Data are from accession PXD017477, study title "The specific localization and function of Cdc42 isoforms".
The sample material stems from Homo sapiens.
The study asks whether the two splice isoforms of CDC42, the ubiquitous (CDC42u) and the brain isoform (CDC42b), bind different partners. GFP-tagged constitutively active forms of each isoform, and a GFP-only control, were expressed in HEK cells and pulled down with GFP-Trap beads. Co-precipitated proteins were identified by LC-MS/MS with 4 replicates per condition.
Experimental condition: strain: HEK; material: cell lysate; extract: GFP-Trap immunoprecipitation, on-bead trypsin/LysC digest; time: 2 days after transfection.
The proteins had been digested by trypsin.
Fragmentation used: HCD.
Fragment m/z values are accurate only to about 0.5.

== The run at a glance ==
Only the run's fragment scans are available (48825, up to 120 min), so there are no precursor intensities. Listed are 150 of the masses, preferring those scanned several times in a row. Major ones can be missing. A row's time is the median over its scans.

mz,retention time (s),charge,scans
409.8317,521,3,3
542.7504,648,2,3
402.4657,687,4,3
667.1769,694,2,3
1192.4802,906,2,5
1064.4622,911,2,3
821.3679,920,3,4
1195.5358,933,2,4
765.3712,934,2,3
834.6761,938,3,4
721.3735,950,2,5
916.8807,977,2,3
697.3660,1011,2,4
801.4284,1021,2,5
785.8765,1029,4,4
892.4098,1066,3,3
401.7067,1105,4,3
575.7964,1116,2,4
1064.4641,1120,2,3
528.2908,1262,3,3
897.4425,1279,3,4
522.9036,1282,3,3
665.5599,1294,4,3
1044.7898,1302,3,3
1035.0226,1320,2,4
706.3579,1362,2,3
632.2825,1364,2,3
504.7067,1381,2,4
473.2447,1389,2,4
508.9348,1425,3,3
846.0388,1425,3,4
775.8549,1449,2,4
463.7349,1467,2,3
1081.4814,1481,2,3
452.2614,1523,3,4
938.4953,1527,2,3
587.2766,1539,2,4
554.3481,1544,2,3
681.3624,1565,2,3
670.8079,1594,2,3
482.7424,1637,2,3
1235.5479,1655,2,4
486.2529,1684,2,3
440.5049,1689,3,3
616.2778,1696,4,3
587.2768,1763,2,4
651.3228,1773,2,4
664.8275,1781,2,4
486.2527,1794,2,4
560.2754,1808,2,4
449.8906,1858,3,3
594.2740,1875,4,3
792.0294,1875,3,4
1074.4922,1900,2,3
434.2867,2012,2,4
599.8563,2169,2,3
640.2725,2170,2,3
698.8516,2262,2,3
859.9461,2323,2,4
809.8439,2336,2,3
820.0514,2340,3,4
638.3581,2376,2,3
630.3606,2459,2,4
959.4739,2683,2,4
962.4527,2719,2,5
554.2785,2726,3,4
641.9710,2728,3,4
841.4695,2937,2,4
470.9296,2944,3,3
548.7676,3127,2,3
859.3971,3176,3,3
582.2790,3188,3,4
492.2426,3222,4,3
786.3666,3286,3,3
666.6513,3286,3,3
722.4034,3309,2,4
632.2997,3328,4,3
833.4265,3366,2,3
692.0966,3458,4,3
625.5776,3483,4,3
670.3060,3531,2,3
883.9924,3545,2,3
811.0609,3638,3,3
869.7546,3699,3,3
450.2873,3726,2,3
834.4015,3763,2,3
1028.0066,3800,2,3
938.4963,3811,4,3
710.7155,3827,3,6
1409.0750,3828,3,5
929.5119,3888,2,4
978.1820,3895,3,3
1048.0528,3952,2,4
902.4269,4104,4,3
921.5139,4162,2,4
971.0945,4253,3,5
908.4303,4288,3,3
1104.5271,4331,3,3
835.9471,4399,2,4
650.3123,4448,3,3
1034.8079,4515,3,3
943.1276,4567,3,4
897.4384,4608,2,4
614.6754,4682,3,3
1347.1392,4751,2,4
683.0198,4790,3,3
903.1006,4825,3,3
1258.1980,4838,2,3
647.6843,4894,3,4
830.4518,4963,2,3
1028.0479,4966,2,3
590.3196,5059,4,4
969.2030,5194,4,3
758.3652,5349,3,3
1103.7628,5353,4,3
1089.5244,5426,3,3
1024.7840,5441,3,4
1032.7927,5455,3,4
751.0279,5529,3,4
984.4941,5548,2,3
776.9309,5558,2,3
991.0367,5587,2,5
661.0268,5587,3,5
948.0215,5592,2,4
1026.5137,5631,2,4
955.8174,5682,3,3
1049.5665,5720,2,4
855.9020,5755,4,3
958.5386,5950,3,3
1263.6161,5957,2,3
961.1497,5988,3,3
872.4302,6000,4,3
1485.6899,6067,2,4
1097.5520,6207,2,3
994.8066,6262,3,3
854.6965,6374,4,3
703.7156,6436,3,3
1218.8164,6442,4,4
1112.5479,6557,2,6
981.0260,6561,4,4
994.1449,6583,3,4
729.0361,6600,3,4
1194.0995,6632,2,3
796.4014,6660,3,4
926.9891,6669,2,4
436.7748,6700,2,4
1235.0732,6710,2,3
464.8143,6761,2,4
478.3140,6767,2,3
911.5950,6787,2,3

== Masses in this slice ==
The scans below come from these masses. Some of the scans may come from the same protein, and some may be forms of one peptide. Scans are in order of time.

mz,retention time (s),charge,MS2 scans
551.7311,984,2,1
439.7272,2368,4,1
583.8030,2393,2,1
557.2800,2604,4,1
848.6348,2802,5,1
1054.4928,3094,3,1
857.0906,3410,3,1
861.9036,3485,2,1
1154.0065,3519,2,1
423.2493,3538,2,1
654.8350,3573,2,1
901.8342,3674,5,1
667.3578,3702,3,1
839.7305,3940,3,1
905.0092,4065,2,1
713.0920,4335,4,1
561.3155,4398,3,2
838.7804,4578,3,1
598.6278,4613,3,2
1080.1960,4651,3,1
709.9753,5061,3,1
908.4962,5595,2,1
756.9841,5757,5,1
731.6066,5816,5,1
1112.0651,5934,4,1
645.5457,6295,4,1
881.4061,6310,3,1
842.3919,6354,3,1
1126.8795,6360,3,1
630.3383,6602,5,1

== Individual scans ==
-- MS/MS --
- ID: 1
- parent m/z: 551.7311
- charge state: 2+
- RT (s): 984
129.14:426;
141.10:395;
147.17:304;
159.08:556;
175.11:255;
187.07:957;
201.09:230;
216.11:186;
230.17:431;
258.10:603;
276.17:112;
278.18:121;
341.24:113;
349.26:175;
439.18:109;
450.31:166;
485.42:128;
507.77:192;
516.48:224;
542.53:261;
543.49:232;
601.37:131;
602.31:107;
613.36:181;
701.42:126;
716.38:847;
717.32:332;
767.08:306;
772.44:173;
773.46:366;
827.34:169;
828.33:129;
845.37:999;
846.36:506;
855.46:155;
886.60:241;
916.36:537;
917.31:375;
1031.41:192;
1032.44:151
Fragment assignments: y1 at 147.17, y2 at 278.18, y3 at 349.26, y4 at 450.31, y5 at 613.36, y6 at 716.38, y7 at 845.37, y8 at 916.36, y9 at 1031.41, y9^2 at 516.48, b2 at 187.07, b3 at 258.10, y1-18 at 129.14, y7-18 at 827.34, a2 at 159.08, a3 at 230.17, y6+i at 717.32, y7+i at 846.36, y8+i at 917.31, y9+i at 1032.44
Hits:
1. ADAECYTAMK (probable)

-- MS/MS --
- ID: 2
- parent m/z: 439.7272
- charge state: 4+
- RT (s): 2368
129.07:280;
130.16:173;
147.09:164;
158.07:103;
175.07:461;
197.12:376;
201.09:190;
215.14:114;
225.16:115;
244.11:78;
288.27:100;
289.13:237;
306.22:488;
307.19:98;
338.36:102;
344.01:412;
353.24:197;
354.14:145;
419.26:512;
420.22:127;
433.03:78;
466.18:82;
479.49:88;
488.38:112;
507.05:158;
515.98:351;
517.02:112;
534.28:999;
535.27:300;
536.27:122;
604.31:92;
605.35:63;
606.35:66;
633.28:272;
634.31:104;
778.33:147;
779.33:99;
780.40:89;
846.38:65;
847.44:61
Fragment assignments: y1 at 175.07, y2 at 306.22, y3 at 419.26, y4 at 534.28, y5 at 633.28, b7^2 at 433.03, y1-17 at 158.07, b2-17 at 225.16, b3-18 at 353.24, b4-18 at 466.18, b5-17 at 604.31, b7-18 at 846.38, y2-17 or b7^3 at 289.13, y3+i at 420.22, y4+i at 535.27, y5+i at 634.31
Hits:
1. QLELHKDQMVDIMR (probable)

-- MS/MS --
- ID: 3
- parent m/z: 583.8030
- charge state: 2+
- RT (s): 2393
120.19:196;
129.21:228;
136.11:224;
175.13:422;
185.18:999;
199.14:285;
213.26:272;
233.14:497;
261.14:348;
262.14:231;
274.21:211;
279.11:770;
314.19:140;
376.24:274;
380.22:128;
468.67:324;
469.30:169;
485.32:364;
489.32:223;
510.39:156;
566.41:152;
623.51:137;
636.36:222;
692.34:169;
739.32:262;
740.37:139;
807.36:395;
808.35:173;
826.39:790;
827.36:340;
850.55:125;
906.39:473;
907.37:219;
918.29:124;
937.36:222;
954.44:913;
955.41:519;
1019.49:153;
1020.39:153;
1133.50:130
Fragment assignments: y1 at 175.13, y3 at 376.24, y4 at 489.32, y5 at 636.36, y6 at 739.32, y7 at 826.39, y8 at 954.44, b2 at 213.26, y8-17 at 937.36, a2 at 185.18, imm(F) at 120.19, y6+i at 740.37, y7+i at 827.36, y8+i at 955.41
Hits:
1. VIQSCFLSNR (probable)

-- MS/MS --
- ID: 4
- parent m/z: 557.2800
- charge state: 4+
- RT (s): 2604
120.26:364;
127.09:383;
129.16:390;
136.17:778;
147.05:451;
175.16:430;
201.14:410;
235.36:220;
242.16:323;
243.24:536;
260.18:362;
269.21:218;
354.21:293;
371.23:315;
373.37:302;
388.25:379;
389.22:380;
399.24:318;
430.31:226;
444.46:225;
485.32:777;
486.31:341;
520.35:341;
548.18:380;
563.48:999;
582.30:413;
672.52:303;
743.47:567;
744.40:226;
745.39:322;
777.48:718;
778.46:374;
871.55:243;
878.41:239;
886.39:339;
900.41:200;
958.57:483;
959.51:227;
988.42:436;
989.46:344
Fragment assignments: y1 at 175.16, y4 at 430.31, y7 at 777.48, y8 at 878.41, y11^2 at 563.48, b3^2 at 129.16, b4 at 371.23, b6 at 582.30, b7 at 745.39, b7^2 at 373.37, b9 at 988.42, b4-17 at 354.21, imm(Y) at 136.17, y7+i at 778.46, b9+i at 989.46
Hits:
1. KGANPNYQDISGCTPLHLAAR (probable)

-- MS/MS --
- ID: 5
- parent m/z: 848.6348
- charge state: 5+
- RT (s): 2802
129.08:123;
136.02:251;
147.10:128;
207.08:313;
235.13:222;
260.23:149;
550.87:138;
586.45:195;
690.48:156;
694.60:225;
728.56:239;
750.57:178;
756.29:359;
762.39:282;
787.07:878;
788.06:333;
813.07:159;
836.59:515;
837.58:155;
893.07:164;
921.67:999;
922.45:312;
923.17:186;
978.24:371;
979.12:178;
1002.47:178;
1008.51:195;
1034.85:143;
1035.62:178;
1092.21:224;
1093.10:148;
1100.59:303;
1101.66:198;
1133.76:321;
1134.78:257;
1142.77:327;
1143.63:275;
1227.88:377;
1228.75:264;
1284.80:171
Fragment assignments: y1 at 147.10, y2 at 260.23, y9 at 1100.59, y9^2 at 550.87, y10^2 at 586.45, y12^2 at 694.60, y14^2 at 787.07, y15^2 at 836.59, y16^2 at 893.07, y17^2 at 921.67, b2 at 235.13, b7 at 756.29, b19^2 at 1092.21, b22^2 at 1227.88, y1-18 at 129.08, a2 at 207.08, y21^3 or b20^3 at 762.39, b17^2 or y18^2 at 978.24, b20-18^2 or y21-18^2 at 1133.76, y21^2 or b20^2 at 1142.77, imm(Y) at 136.02, y9+i at 1101.66
Hits:
1. AYLSAHLKETEQDRPSQNNTIGLVGQTDAPEVTREELK with an M+1 precursor (probable)

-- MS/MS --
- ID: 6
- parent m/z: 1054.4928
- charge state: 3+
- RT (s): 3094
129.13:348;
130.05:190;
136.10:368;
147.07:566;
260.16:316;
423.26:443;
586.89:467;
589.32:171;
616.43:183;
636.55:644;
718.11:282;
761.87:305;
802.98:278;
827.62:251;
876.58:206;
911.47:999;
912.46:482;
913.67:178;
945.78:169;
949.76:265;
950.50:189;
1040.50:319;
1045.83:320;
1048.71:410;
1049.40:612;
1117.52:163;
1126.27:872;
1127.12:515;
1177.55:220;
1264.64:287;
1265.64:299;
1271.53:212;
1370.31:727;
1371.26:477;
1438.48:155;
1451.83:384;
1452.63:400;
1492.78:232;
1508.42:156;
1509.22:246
Fragment assignments: y1 at 147.07, y2 at 260.16, y3 at 423.26, y7 at 911.47, y8 at 1040.50, y9 at 1177.55, y9^2 at 589.32, y10 at 1264.64, b10^2 at 586.89, b11 at 1271.53, b11^2 at 636.55, b12^2 at 718.11, b16^2 at 949.76, b19^2 at 1126.27, b23^2 at 1370.31, b24^2 at 1451.83, b25^2 at 1508.42, y1-18 at 129.13, b14-18^2 at 802.98, b15-18^2 at 876.58, p-18^3 at 1048.71, imm(Y) at 136.10, y7+i at 912.46
Hits:
1. IQSHSRGEYNVYSTFQSHEPEFDYLK (probable)

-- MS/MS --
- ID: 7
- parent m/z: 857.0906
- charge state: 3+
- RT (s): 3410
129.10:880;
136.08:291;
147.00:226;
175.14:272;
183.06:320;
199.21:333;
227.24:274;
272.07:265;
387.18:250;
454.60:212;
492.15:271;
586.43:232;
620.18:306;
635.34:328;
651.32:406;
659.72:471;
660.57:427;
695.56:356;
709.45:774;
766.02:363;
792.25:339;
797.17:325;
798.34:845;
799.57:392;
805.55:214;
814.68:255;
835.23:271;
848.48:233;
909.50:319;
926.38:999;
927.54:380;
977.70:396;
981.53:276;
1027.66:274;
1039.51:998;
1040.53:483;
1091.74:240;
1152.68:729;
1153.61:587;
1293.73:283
Fragment assignments: y1 at 147.00, y3^2 at 175.14, y6 at 635.34, y7 at 798.34, y8 at 926.38, y9 at 1039.51, y10 at 1152.68, y21^3 at 814.68, b4 at 492.15, b5 at 620.18, b11^2 at 659.72, b12^2 at 709.45, b13^2 at 766.02, y1-18 at 129.10, imm(Y) at 136.08, y8+i at 927.54, y9+i at 1040.53, y10+i at 1153.61
Hits:
1. KTDFKPEDENNVLIQYTNACVK (probable)

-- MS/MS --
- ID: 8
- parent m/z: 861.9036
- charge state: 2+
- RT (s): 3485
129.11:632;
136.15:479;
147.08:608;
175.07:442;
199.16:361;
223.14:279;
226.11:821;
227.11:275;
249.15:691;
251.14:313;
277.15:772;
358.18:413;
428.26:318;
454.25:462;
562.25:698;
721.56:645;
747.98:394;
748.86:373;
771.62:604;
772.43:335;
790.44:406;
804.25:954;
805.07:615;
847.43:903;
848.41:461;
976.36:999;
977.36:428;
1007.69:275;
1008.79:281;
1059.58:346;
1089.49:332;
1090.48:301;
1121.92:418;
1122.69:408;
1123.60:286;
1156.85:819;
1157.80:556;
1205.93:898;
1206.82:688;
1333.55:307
Fragment assignments: y1 at 147.08, y6 at 562.25, y9 at 790.44, y10 at 847.43, y11 at 976.36, y12 at 1089.49, y14 at 1333.55, b2 at 277.15, y1-18 at 129.11, a2 at 249.15, imm(Y) at 136.15, y10+i at 848.41, y11+i at 977.36
Hits:
1. LYLDELEGGGNPGASCK (probable)

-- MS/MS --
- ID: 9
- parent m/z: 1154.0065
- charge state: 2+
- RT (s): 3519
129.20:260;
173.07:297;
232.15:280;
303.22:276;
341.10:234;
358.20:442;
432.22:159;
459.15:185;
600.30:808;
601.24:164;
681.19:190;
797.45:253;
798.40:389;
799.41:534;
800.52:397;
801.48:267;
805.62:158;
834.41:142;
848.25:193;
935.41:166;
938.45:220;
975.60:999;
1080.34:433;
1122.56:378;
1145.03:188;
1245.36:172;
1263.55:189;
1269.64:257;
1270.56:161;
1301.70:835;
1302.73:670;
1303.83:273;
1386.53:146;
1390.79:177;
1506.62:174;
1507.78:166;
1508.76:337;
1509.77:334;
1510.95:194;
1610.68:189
Fragment assignments: y2 at 232.15, y3 at 303.22, y4 at 432.22, y6 at 600.30, y11 at 1122.56, y12 at 1269.64, y16^2 at 805.62, y20^2 at 975.60, b2 at 173.07, b4 at 358.20, b4-17 at 341.10, b8-17 at 681.19, b10-18 at 834.41, p-18^2 at 1145.03, y6+i at 601.24, y12+i at 1270.56
Hits:
1. TAGQPEGGPGADFGQSCFPAEAGR (probable)

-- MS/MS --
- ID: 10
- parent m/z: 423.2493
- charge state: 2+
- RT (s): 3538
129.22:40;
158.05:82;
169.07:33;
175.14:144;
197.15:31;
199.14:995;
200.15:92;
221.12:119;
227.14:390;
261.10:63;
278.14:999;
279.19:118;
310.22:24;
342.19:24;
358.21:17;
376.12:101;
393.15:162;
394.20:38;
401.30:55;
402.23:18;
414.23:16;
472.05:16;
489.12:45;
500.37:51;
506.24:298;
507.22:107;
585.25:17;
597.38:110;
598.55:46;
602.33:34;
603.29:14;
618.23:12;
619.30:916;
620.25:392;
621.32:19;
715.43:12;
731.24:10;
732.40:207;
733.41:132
Fragment assignments: y1 at 175.14, y2 at 278.14, y3 at 393.15, y4 at 506.24, y5 at 619.30, y5^2 at 310.22, y6 at 732.40, b2 at 227.14, y1-17 at 158.05, y2-17 at 261.10, y3-17 at 376.12, y4-17 at 489.12, y5-17 at 602.33, a2 at 199.14, y3+i at 394.20, y4+i at 507.22, y5-17+i at 603.29, y5+i at 620.25
Hits:
1. LLLLDCR (probable)

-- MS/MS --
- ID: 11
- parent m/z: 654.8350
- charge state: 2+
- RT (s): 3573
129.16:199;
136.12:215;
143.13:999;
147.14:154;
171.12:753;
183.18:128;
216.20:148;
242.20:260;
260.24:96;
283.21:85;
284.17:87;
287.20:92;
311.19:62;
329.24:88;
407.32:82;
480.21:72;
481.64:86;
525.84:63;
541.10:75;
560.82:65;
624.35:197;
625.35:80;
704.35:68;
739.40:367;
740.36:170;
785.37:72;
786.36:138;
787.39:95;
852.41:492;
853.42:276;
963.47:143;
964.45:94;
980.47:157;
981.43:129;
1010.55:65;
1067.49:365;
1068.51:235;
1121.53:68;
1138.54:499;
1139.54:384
Fragment assignments: y1 at 147.14, y2 at 260.24, y3 at 407.32, y5 at 624.35, y6 at 739.40, y7 at 852.41, y8 at 980.47, y9 at 1067.49, y10 at 1138.54, b2 at 171.12, b3 at 242.20, b4 at 329.24, y1-18 at 129.16, y8-17 at 963.47, y10-17 at 1121.53, y10-18^2 at 560.82, b4-18 at 311.19, a2 at 143.13, y5+i at 625.35, y6+i at 740.36, y7+i at 853.42, y8-17+i at 964.45, y9+i at 1068.51, y10+i at 1139.54
Hits:
1. AVASQLDCNFLK (probable)

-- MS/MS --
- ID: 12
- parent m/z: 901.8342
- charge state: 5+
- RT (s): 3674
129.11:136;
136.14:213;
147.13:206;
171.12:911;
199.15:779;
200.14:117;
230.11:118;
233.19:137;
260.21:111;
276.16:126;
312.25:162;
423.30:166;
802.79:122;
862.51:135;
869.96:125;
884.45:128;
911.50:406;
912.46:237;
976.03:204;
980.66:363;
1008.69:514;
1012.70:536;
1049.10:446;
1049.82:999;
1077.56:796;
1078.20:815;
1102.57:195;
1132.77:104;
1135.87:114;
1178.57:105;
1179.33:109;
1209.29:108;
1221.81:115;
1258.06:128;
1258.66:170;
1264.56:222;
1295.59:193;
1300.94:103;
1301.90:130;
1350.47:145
Fragment assignments: none
Hits: unknown

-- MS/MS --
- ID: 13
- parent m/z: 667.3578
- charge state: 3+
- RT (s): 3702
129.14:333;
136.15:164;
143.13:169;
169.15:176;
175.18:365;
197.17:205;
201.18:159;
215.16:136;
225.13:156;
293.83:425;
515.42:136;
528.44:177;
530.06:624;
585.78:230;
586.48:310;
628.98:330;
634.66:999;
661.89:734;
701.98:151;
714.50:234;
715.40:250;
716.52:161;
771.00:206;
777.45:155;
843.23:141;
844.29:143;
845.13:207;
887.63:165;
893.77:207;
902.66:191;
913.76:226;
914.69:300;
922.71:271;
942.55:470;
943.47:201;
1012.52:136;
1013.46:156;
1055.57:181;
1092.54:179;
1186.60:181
Fragment assignments: y1 at 175.18, y4 at 515.42, y5 at 586.48, y5^2 at 293.83, y6 at 715.40, y9^2 at 530.06, y15^2 at 902.66, b2 at 197.17, b8 at 942.55, b9 at 1055.57, b9^2 at 528.44, b10 at 1186.60, b16^2 at 913.76, a2 at 169.15, y16^3 or b11-18^2 at 634.66, b8+i at 943.47
Hits:
1. VPVFRPMDLMVEASPRR (secure)

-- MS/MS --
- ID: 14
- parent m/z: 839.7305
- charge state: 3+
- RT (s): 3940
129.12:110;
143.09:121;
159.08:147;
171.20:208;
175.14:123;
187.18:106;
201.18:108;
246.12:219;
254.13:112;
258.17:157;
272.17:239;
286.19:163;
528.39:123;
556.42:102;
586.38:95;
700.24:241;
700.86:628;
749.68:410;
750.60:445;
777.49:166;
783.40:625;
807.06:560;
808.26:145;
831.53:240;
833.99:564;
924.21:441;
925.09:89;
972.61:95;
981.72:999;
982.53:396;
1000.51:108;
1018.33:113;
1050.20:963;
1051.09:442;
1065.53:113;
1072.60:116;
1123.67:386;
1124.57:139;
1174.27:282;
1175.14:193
Fragment assignments: y1 at 175.14, y2 at 246.12, y7 at 831.53, y9 at 1072.60, y13^2 at 750.60, y16^2 at 924.21, y17^2 at 981.72, y18^2 at 1050.20, y19^2 at 1123.67, y19^3 at 749.68, y20^2 at 1174.27, y20^3 at 783.40, y21^3 at 807.06, b2 at 171.20, b3 at 272.17, b5 at 556.42, b9 at 1018.33, y17-18^2 at 972.61, b3-18 at 254.13, b9-18 at 1000.51, a2 at 143.09, p-18^3 at 833.99
Hits:
1. VATFHDCEDAARELQSQIQEAR (probable)

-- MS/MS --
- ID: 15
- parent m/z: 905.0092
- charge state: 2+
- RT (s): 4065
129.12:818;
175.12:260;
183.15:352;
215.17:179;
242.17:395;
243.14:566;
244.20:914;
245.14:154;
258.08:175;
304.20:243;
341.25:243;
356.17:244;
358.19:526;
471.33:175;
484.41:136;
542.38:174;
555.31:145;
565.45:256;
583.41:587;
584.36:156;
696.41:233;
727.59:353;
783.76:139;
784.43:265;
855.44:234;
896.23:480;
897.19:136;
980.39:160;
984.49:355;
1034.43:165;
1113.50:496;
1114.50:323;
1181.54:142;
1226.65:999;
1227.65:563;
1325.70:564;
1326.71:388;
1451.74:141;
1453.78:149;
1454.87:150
Fragment assignments: y2 at 244.20, y3 at 358.19, y4 at 471.33, y5 at 542.38, y7 at 784.43, y8 at 855.44, y9 at 984.49, y10 at 1113.50, y11 at 1226.65, y12 at 1325.70, y13 at 1453.78, y13^2 at 727.59, b2 at 243.14, b3 at 356.17, b4 at 484.41, b5 at 583.41, b6 at 696.41, b13 at 1451.74, y1-18 at 129.12, y3-17 at 341.25, b5-18 at 565.45, a2 at 215.17, a5 at 555.31, y14^2 or b14^2 at 783.76, p-18^2 at 896.23, b5+i at 584.36, y10+i at 1114.50, y11+i at 1227.65, y12+i at 1326.71, y13+i at 1454.87
Hits:
1. ELIKVLEEANQAINPK (secure)

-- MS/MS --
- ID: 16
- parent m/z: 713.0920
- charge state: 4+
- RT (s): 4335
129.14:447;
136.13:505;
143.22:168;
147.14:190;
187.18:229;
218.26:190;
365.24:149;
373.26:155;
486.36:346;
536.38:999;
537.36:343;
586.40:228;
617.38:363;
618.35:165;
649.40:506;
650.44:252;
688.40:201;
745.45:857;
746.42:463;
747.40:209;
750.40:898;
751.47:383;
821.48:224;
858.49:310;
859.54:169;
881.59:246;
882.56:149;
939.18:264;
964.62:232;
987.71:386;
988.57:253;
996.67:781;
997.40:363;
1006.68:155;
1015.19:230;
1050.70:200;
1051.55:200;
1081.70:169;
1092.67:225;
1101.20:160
Fragment assignments: none
Hits: none found

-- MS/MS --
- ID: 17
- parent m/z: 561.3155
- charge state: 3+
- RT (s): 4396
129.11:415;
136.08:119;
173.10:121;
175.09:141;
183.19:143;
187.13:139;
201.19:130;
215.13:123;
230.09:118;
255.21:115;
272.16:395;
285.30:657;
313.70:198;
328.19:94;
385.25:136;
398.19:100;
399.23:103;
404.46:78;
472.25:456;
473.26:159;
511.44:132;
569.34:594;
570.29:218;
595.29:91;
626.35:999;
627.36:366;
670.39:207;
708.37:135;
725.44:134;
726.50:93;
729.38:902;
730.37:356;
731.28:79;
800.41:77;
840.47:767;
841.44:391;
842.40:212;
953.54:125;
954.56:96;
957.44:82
Fragment assignments: y1 at 175.09, y2 at 272.16, y3 at 385.25, y4 at 472.25, y5 at 569.34, y7 at 729.38, y9 at 957.44, b4 at 398.19, b5 at 511.44, b7 at 725.44, b8 at 840.47, b9 at 953.54, y2-17 at 255.21, b7-17 at 708.37, b3 or y5^2 at 285.30, b6^2 or y6^2 at 313.70, y6 or b6 at 626.35, y4+i at 473.26, y5+i at 570.29, y7+i at 730.37, b8+i at 841.44, b9+i at 954.56
Hits:
1. KVGILDVDLCGPSIPR (probable)

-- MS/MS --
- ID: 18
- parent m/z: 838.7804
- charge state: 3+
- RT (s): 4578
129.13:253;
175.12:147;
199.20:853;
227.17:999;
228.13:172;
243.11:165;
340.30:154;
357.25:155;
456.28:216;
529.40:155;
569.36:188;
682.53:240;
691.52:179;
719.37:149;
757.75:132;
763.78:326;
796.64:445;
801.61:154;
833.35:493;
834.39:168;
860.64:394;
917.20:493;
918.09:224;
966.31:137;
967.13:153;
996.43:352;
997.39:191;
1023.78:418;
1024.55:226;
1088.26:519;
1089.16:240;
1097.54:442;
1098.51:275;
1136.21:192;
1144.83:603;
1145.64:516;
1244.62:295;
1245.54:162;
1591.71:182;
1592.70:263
Fragment assignments: y1 at 175.12, y5 at 529.40, y7 at 719.37, y8 at 833.35, y9 at 996.43, y10 at 1097.54, y11 at 1244.62, y12^2 at 691.52, y14 at 1591.71, y14^2 at 796.64, y15^2 at 860.64, y16^2 at 917.20, y17^2 at 966.31, y18^2 at 1023.78, y19^2 at 1088.26, y20^2 at 1144.83, y20^3 at 763.78, b2 at 227.17, b3 at 340.30, a2 at 199.20, b6 or y12-18^2 at 682.53, y8+i at 834.39, y9+i at 997.39, y10+i at 1098.51, y11+i at 1245.54
Hits:
1. ILLENVLKPLHFTYNSCPEGAR (probable)

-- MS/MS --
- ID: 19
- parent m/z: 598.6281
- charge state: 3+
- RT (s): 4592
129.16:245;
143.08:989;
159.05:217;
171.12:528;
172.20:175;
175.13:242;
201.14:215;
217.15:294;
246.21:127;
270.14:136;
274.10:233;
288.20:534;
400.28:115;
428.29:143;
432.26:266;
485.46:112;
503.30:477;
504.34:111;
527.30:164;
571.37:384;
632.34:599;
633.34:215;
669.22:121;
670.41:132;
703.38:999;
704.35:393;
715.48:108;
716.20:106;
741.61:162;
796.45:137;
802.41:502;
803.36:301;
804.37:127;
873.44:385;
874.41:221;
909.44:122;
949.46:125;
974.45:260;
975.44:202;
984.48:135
Fragment assignments: y1 at 175.13, y2 at 246.21, y3 at 432.26, y4 at 503.30, y5 at 632.34, y6 at 703.38, y7 at 802.41, y8 at 873.44, b2 at 171.12, b3 at 274.10, y8-18^2 at 428.29, a2 at 143.08, y9 or b10-18 at 974.45, imm(W) at 159.05, y4+i at 504.34, y5+i at 633.34, y6+i at 704.35, y7+i at 803.36, y8+i at 874.41
Hits:
1. AVCMLSNTTAVAEAWAR (probable)

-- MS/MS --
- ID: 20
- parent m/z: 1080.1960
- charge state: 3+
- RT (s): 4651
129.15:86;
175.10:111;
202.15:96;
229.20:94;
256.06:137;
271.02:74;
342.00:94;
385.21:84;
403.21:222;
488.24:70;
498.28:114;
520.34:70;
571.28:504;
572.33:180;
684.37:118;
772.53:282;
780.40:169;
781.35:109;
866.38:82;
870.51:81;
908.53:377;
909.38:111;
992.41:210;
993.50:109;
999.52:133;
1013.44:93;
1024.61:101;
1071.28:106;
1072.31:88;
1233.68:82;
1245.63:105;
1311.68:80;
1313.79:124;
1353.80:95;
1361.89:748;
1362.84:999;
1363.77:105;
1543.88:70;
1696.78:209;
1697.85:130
Fragment assignments: y6 at 780.40, y8 at 992.41, y10 at 1233.68, y25^2 at 1361.89, y25^3 at 908.53, b4 at 403.21, b4^2 at 202.15, b3-18 at 256.06, b4-18 at 385.21, b5-18 at 498.28, b10-18 at 999.52, a5 at 488.24, y1 or b2 at 175.10, y6+i at 781.35, y8+i at 993.50
Hits:
1. SSVELPPYSGTVLCGTQAVDKLPDGQEYQR with an M+1 precursor (uncertain)

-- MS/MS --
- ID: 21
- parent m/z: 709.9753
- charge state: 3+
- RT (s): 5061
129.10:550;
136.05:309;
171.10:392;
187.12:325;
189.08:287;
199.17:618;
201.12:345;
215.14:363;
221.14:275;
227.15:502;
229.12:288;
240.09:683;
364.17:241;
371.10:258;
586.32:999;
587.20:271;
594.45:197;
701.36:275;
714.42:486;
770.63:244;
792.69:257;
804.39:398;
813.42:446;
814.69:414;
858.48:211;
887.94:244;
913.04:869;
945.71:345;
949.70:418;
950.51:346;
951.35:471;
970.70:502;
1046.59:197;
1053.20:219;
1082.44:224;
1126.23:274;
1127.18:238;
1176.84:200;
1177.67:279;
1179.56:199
Fragment assignments: y5 at 701.36, y6 at 804.39, y7 at 951.35, y8 at 1082.44, y14^2 at 913.04, y15^2 at 970.70, b2 at 189.08, b9 at 1046.59, b10 at 1177.67, b12^2 at 714.42, y1-18 at 129.10, b2-18 at 171.10, imm(Y) at 136.05
Hits:
1. STDPDRFQVMFCYFEDK (probable)

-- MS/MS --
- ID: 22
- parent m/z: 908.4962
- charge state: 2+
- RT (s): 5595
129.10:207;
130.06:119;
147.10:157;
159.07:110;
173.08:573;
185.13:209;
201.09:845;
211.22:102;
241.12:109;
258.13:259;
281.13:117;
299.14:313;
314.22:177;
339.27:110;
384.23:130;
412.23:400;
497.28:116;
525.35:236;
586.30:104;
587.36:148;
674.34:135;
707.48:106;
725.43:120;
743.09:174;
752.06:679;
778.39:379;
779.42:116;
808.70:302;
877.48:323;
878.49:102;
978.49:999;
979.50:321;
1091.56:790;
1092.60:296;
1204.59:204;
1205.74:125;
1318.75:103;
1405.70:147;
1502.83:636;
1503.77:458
Fragment assignments: y1 at 147.10, y7 at 778.39, y8 at 877.48, y9 at 978.49, y10 at 1091.56, y11 at 1204.59, y12 at 1318.75, y13 at 1405.70, y14 at 1502.83, y14^2 at 752.06, y15^2 at 808.70, b2 at 201.09, b3 at 314.22, b7 at 725.43, y1-18 at 129.10, y14-18^2 at 743.09, b7-18 at 707.48, a2 at 173.08, y7+i at 779.42, y8+i at 878.49, y9+i at 979.50, y10+i at 1092.60, y11+i at 1205.74, y14+i at 1503.77
Hits:
1. SILPSNLLTVCQEGTLK (probable)

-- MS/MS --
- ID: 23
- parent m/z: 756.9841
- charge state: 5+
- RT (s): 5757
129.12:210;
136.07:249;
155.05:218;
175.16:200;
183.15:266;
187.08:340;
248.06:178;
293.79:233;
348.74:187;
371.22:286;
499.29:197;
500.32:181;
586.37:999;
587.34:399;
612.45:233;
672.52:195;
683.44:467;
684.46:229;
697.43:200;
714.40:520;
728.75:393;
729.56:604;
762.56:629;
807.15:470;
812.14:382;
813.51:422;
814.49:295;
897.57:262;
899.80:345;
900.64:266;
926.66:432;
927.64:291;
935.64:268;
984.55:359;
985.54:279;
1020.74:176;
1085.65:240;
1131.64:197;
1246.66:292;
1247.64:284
Fragment assignments: y3 at 371.22, y4 at 499.29, y5 at 612.45, y6 at 683.44, y8 at 897.57, y9 at 984.55, y10 at 1131.64, y11 at 1246.66, y15^2 at 807.15, y19^3 at 672.52, b14^2 at 762.56, b15^2 at 812.14, b18^2 at 935.64, b20^2 at 1020.74, y1-18 at 129.12, b18-18^2 at 926.66, a2 at 175.16, a7 at 697.43, y6+i at 684.46, y9+i at 985.54, y11+i at 1247.64
Hits:
1. MAINHTGEKEVLEAVGSCLGEVGPIDFSTIAIQHSK (probable)

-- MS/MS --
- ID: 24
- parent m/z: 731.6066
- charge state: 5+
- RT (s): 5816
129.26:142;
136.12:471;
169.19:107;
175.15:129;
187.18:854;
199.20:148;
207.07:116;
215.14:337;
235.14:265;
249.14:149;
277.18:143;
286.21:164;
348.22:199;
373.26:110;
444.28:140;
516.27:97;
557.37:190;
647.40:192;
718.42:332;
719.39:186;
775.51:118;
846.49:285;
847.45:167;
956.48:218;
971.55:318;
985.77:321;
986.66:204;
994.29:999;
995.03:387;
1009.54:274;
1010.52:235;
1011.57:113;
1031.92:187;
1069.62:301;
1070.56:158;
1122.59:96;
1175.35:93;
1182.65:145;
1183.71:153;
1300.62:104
Fragment assignments: y1 at 175.15, y3 at 373.26, y4 at 444.28, y5 at 557.37, y18^2 at 985.77, y21^2 at 1175.35, y23^2 at 1300.62, y27^3 at 994.29, y28^3 at 1031.92, y29^3 at 1069.62, b2 at 215.14, b3 at 286.21, y11-17 at 1122.59, y16-18^2 at 846.49, a2 at 187.18, a6 at 647.40, imm(Y) at 136.12
Hits:
1. TLAYLLPAIVHINHQPYLERGDGPICLVLAPTR (probable)

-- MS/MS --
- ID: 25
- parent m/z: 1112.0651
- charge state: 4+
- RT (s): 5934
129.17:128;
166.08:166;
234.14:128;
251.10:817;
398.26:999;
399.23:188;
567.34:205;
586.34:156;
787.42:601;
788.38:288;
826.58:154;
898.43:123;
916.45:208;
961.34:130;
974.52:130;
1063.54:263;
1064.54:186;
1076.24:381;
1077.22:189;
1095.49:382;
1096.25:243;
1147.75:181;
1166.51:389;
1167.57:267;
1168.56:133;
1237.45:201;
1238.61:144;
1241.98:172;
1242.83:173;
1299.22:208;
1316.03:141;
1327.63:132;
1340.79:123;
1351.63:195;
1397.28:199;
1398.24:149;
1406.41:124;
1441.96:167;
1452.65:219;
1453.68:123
Fragment assignments: y7 at 787.42, y8 at 916.45, y9 at 1063.54, y10 at 1166.51, y12 at 1351.63, y13 at 1452.65, b2 at 251.10, b3 at 398.26, b24^2 at 1340.79, y1-18 at 129.17, y8-18 at 898.43, b2-17 at 234.14, y20-18^2 or y20-17^2 at 1095.49, y11 or y22^2 at 1237.45, b3+i at 399.23, y7+i at 788.38, y9+i at 1064.54, y10+i at 1167.57, y13+i at 1453.68
Hits:
1. IHFPLATYAPVISAEKAYHEQLTVAEITNACFEPANQMVK (probable)

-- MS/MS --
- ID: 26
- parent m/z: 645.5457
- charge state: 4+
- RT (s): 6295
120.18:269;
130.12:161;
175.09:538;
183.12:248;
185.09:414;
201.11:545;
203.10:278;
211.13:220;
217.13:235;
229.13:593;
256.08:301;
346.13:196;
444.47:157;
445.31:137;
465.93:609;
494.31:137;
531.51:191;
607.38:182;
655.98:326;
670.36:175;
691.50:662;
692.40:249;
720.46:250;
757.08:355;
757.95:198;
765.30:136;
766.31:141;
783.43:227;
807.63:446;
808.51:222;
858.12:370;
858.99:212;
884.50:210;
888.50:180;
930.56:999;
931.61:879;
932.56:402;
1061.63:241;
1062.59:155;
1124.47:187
Fragment assignments: y1 at 175.09, y5 at 670.36, y6 at 783.43, y7 at 884.50, y9 at 1124.47, y11^2 at 655.98, y12^2 at 691.50, y13^2 at 757.08, y14^2 at 807.63, y15^2 at 858.12, b2 at 203.10, y6-18 at 765.30, y6-17 at 766.31, b2-18 at 185.09, b3-18 at 256.08, b20-18^2 at 1061.63, imm(F) at 120.18
Hits:
1. DSASEEVFTTMASVCHTLMVQHR (probable)

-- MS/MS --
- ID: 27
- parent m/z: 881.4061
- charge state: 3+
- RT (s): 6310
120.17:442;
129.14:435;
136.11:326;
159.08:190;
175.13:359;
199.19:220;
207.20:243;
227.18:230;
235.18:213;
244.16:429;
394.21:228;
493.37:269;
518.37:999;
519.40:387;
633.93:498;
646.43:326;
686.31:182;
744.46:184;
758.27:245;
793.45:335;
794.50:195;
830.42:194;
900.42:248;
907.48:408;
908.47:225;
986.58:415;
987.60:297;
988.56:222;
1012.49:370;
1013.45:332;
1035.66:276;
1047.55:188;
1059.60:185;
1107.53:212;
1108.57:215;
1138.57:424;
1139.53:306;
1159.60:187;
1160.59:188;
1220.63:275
Fragment assignments: y1 at 175.13, y4 at 518.37, y5 at 646.43, y6 at 793.45, y7 at 907.48, y8 at 1035.66, y9 at 1138.57, b2 at 235.18, b8 at 1012.49, b9 at 1159.60, y10-17 at 1220.63, a2 at 207.20, imm(F) at 120.17, imm(Y) at 136.11, y4+i at 519.40, y6+i at 794.50, y7+i at 908.47, y9+i at 1139.53
Hits:
1. SFEEKYEVFMDVCQNFQPVFR (probable)

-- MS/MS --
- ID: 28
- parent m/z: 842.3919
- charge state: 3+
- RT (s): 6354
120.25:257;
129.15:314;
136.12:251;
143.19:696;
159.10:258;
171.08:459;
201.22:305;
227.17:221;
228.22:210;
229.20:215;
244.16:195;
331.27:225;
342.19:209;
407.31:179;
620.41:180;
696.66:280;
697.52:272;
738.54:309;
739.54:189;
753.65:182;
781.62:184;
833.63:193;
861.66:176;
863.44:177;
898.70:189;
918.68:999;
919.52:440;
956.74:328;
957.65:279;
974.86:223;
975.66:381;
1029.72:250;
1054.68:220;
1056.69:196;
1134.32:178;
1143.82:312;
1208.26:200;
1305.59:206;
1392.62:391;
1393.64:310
Fragment assignments: y5 at 738.54, y10 at 1305.59, y11 at 1392.62, y11^2 at 696.66, y12^2 at 753.65, y14^2 at 861.66, y15^2 at 918.68, y16^2 at 974.86, y17^2 at 1056.69, b2 at 171.08, a2 at 143.19, imm(F) at 120.25, imm(Y) at 136.12, imm(W) at 159.10, y5+i at 739.54, y11+i at 1393.64
Hits:
1. AVENYINCLLSGEEHDMWVFR (probable)

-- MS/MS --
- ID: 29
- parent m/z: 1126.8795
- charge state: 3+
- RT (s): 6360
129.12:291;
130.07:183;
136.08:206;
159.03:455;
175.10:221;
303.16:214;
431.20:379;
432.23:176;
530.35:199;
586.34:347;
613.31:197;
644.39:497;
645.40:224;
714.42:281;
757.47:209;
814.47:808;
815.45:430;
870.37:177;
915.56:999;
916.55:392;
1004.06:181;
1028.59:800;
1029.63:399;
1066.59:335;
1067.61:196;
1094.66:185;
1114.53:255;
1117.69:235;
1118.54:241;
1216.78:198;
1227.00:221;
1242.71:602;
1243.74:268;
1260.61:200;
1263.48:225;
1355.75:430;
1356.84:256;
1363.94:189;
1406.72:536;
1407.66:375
Fragment assignments: y1 at 175.10, y2 at 303.16, y3 at 431.20, y4 at 530.35, y5 at 644.39, y6 at 757.47, y7 at 814.47, y8 at 915.56, y9 at 1028.59, y11 at 1242.71, y12 at 1355.75, b6 at 613.31, b8 at 870.37, b10 at 1114.53, b12 at 1406.72, b11-17 at 1260.61, b20-18^2 at 1117.69, imm(Y) at 136.08, imm(W) at 159.03, y5+i at 645.40, y7+i at 815.45, y8+i at 916.55, y9+i at 1029.63, y11+i at 1243.74, y12+i at 1356.84, b12+i at 1407.66
Hits:
1. TAGHFVQEEDYEWGSSSILDVLTGINVQQR (secure)

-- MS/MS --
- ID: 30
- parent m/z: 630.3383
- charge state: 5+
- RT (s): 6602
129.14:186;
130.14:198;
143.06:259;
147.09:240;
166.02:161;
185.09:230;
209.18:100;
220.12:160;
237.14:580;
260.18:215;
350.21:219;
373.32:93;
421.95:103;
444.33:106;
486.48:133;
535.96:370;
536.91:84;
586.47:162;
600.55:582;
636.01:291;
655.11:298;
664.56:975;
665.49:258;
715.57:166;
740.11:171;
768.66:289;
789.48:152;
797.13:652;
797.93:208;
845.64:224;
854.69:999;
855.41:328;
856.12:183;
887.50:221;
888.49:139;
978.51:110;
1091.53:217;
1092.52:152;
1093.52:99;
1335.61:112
Fragment assignments: y1 at 147.09, y2 at 260.18, y3 at 373.32, y10^2 at 655.11, y12^2 at 740.11, y13^2 at 768.66, y14^2 at 797.13, y15^2 at 854.69, b2 at 237.14, b3 at 350.21, b8^2 at 421.95, b10^2 at 535.96, b11^2 at 600.55, b12^2 at 636.01, b13^2 at 664.56, y1-18 at 129.14, y1-17 at 130.14, y15-18^2 at 845.64, a2 at 209.18, b18-18^2 or b18-17^2 at 855.41
Hits:
1. VHLLNAHGLDEAGIDGGGIFREFLNELLK (secure)

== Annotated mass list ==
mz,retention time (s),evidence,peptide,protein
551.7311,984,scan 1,ADAECYTAMK,ERLIN2
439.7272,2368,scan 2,QLELHKDQMVDIMR,ATM
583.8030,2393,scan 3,VIQSCFLSNR,PI4KA (or a close relative)
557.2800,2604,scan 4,KGANPNYQDISGCTPLHLAAR,HACE1
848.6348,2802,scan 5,AYLSAHLKETEQDRPSQNNTIGLVGQTDAPEVTREELK with an M+1 precursor,INTS2
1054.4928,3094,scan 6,IQSHSRGEYNVYSTFQSHEPEFDYLK,PPP2R2A
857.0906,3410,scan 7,KTDFKPEDENNVLIQYTNACVK,EXOC5
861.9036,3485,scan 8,LYLDELEGGGNPGASCK,GOPC
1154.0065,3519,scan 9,TAGQPEGGPGADFGQSCFPAEAGR,USP10
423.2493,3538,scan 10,LLLLDCR,DUSP9 (or a close relative)
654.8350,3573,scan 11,AVASQLDCNFLK,PSMC6
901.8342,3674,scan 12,unknown,-
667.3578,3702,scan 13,VPVFRPMDLMVEASPRR,PPP2R2A
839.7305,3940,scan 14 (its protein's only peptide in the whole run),VATFHDCEDAARELQSQIQEAR,DPM3 (rests on one peptide)
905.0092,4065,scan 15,ELIKVLEEANQAINPK,DDX17
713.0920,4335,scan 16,unknown,-
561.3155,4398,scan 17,KVGILDVDLCGPSIPR,NUBP2
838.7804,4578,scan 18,ILLENVLKPLHFTYNSCPEGAR,UBE3C
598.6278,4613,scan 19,AVCMLSNTTAVAEAWAR,TUBA1C
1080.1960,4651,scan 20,SSVELPPYSGTVLCGTQAVDKLPDGQEYQR with an M+1 precursor (uncertain),"USP10, if the peptide is right"
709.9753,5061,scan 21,STDPDRFQVMFCYFEDK,PI4KA
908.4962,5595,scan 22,SILPSNLLTVCQEGTLK,PI4KA
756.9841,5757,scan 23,MAINHTGEKEVLEAVGSCLGEVGPIDFSTIAIQHSK,ATM
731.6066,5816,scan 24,TLAYLLPAIVHINHQPYLERGDGPICLVLAPTR,DDX17
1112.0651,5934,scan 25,IHFPLATYAPVISAEKAYHEQLTVAEITNACFEPANQMVK,TUBA1C
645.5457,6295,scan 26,DSASEEVFTTMASVCHTLMVQHR,UBE3C
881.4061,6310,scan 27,SFEEKYEVFMDVCQNFQPVFR,ATM
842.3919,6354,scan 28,AVENYINCLLSGEEHDMWVFR,ATM
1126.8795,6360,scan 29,TAGHFVQEEDYEWGSSSILDVLTGINVQQR,TOPBP1
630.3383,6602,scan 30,VHLLNAHGLDEAGIDGGGIFREFLNELLK,UBE3C

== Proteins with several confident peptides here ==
- Scans 2, 23, 27 and 28: 4 peptides of Serine-protein kinase ATM (ATM, Q13315). These scans cover residues 1620-1633, 1657-1692, 2466-2486 and 2812-2832 of its 3056 residues.
- Scans 3, 21 and 22: 3 peptides of Phosphatidylinositol 4-kinase alpha (PI4KA, P42356). These scans cover residues 236-252, 907-923 and 2077-2086 of its 2102 residues. 1 of the peptides could also come from a close relative.
- Scans 6 and 13: 2 peptides of Serine/threonine-protein phosphatase 2A 55 kDa regulatory subunit B alpha isoform (PPP2R2A, P63151). These scans cover residues 63-88 and 154-170 of its 447 residues.
- Scans 15 and 24: 2 peptides of Probable ATP-dependent RNA helicase DDX17 (DDX17, Q92841). These scans cover residues 222-254 and 532-547 of its 729 residues.
- Scans 18, 26 and 30: 3 peptides of Ubiquitin-protein ligase E3C (UBE3C, Q15386). These scans cover residues 236-257, 415-437 and 754-782 of its 1083 residues.
- Scans 19 and 25: 2 peptides of Tubulin alpha-1C chain (TUBA1C, Q9BQE3). These scans cover residues 265-304 and 374-390 of its 449 residues.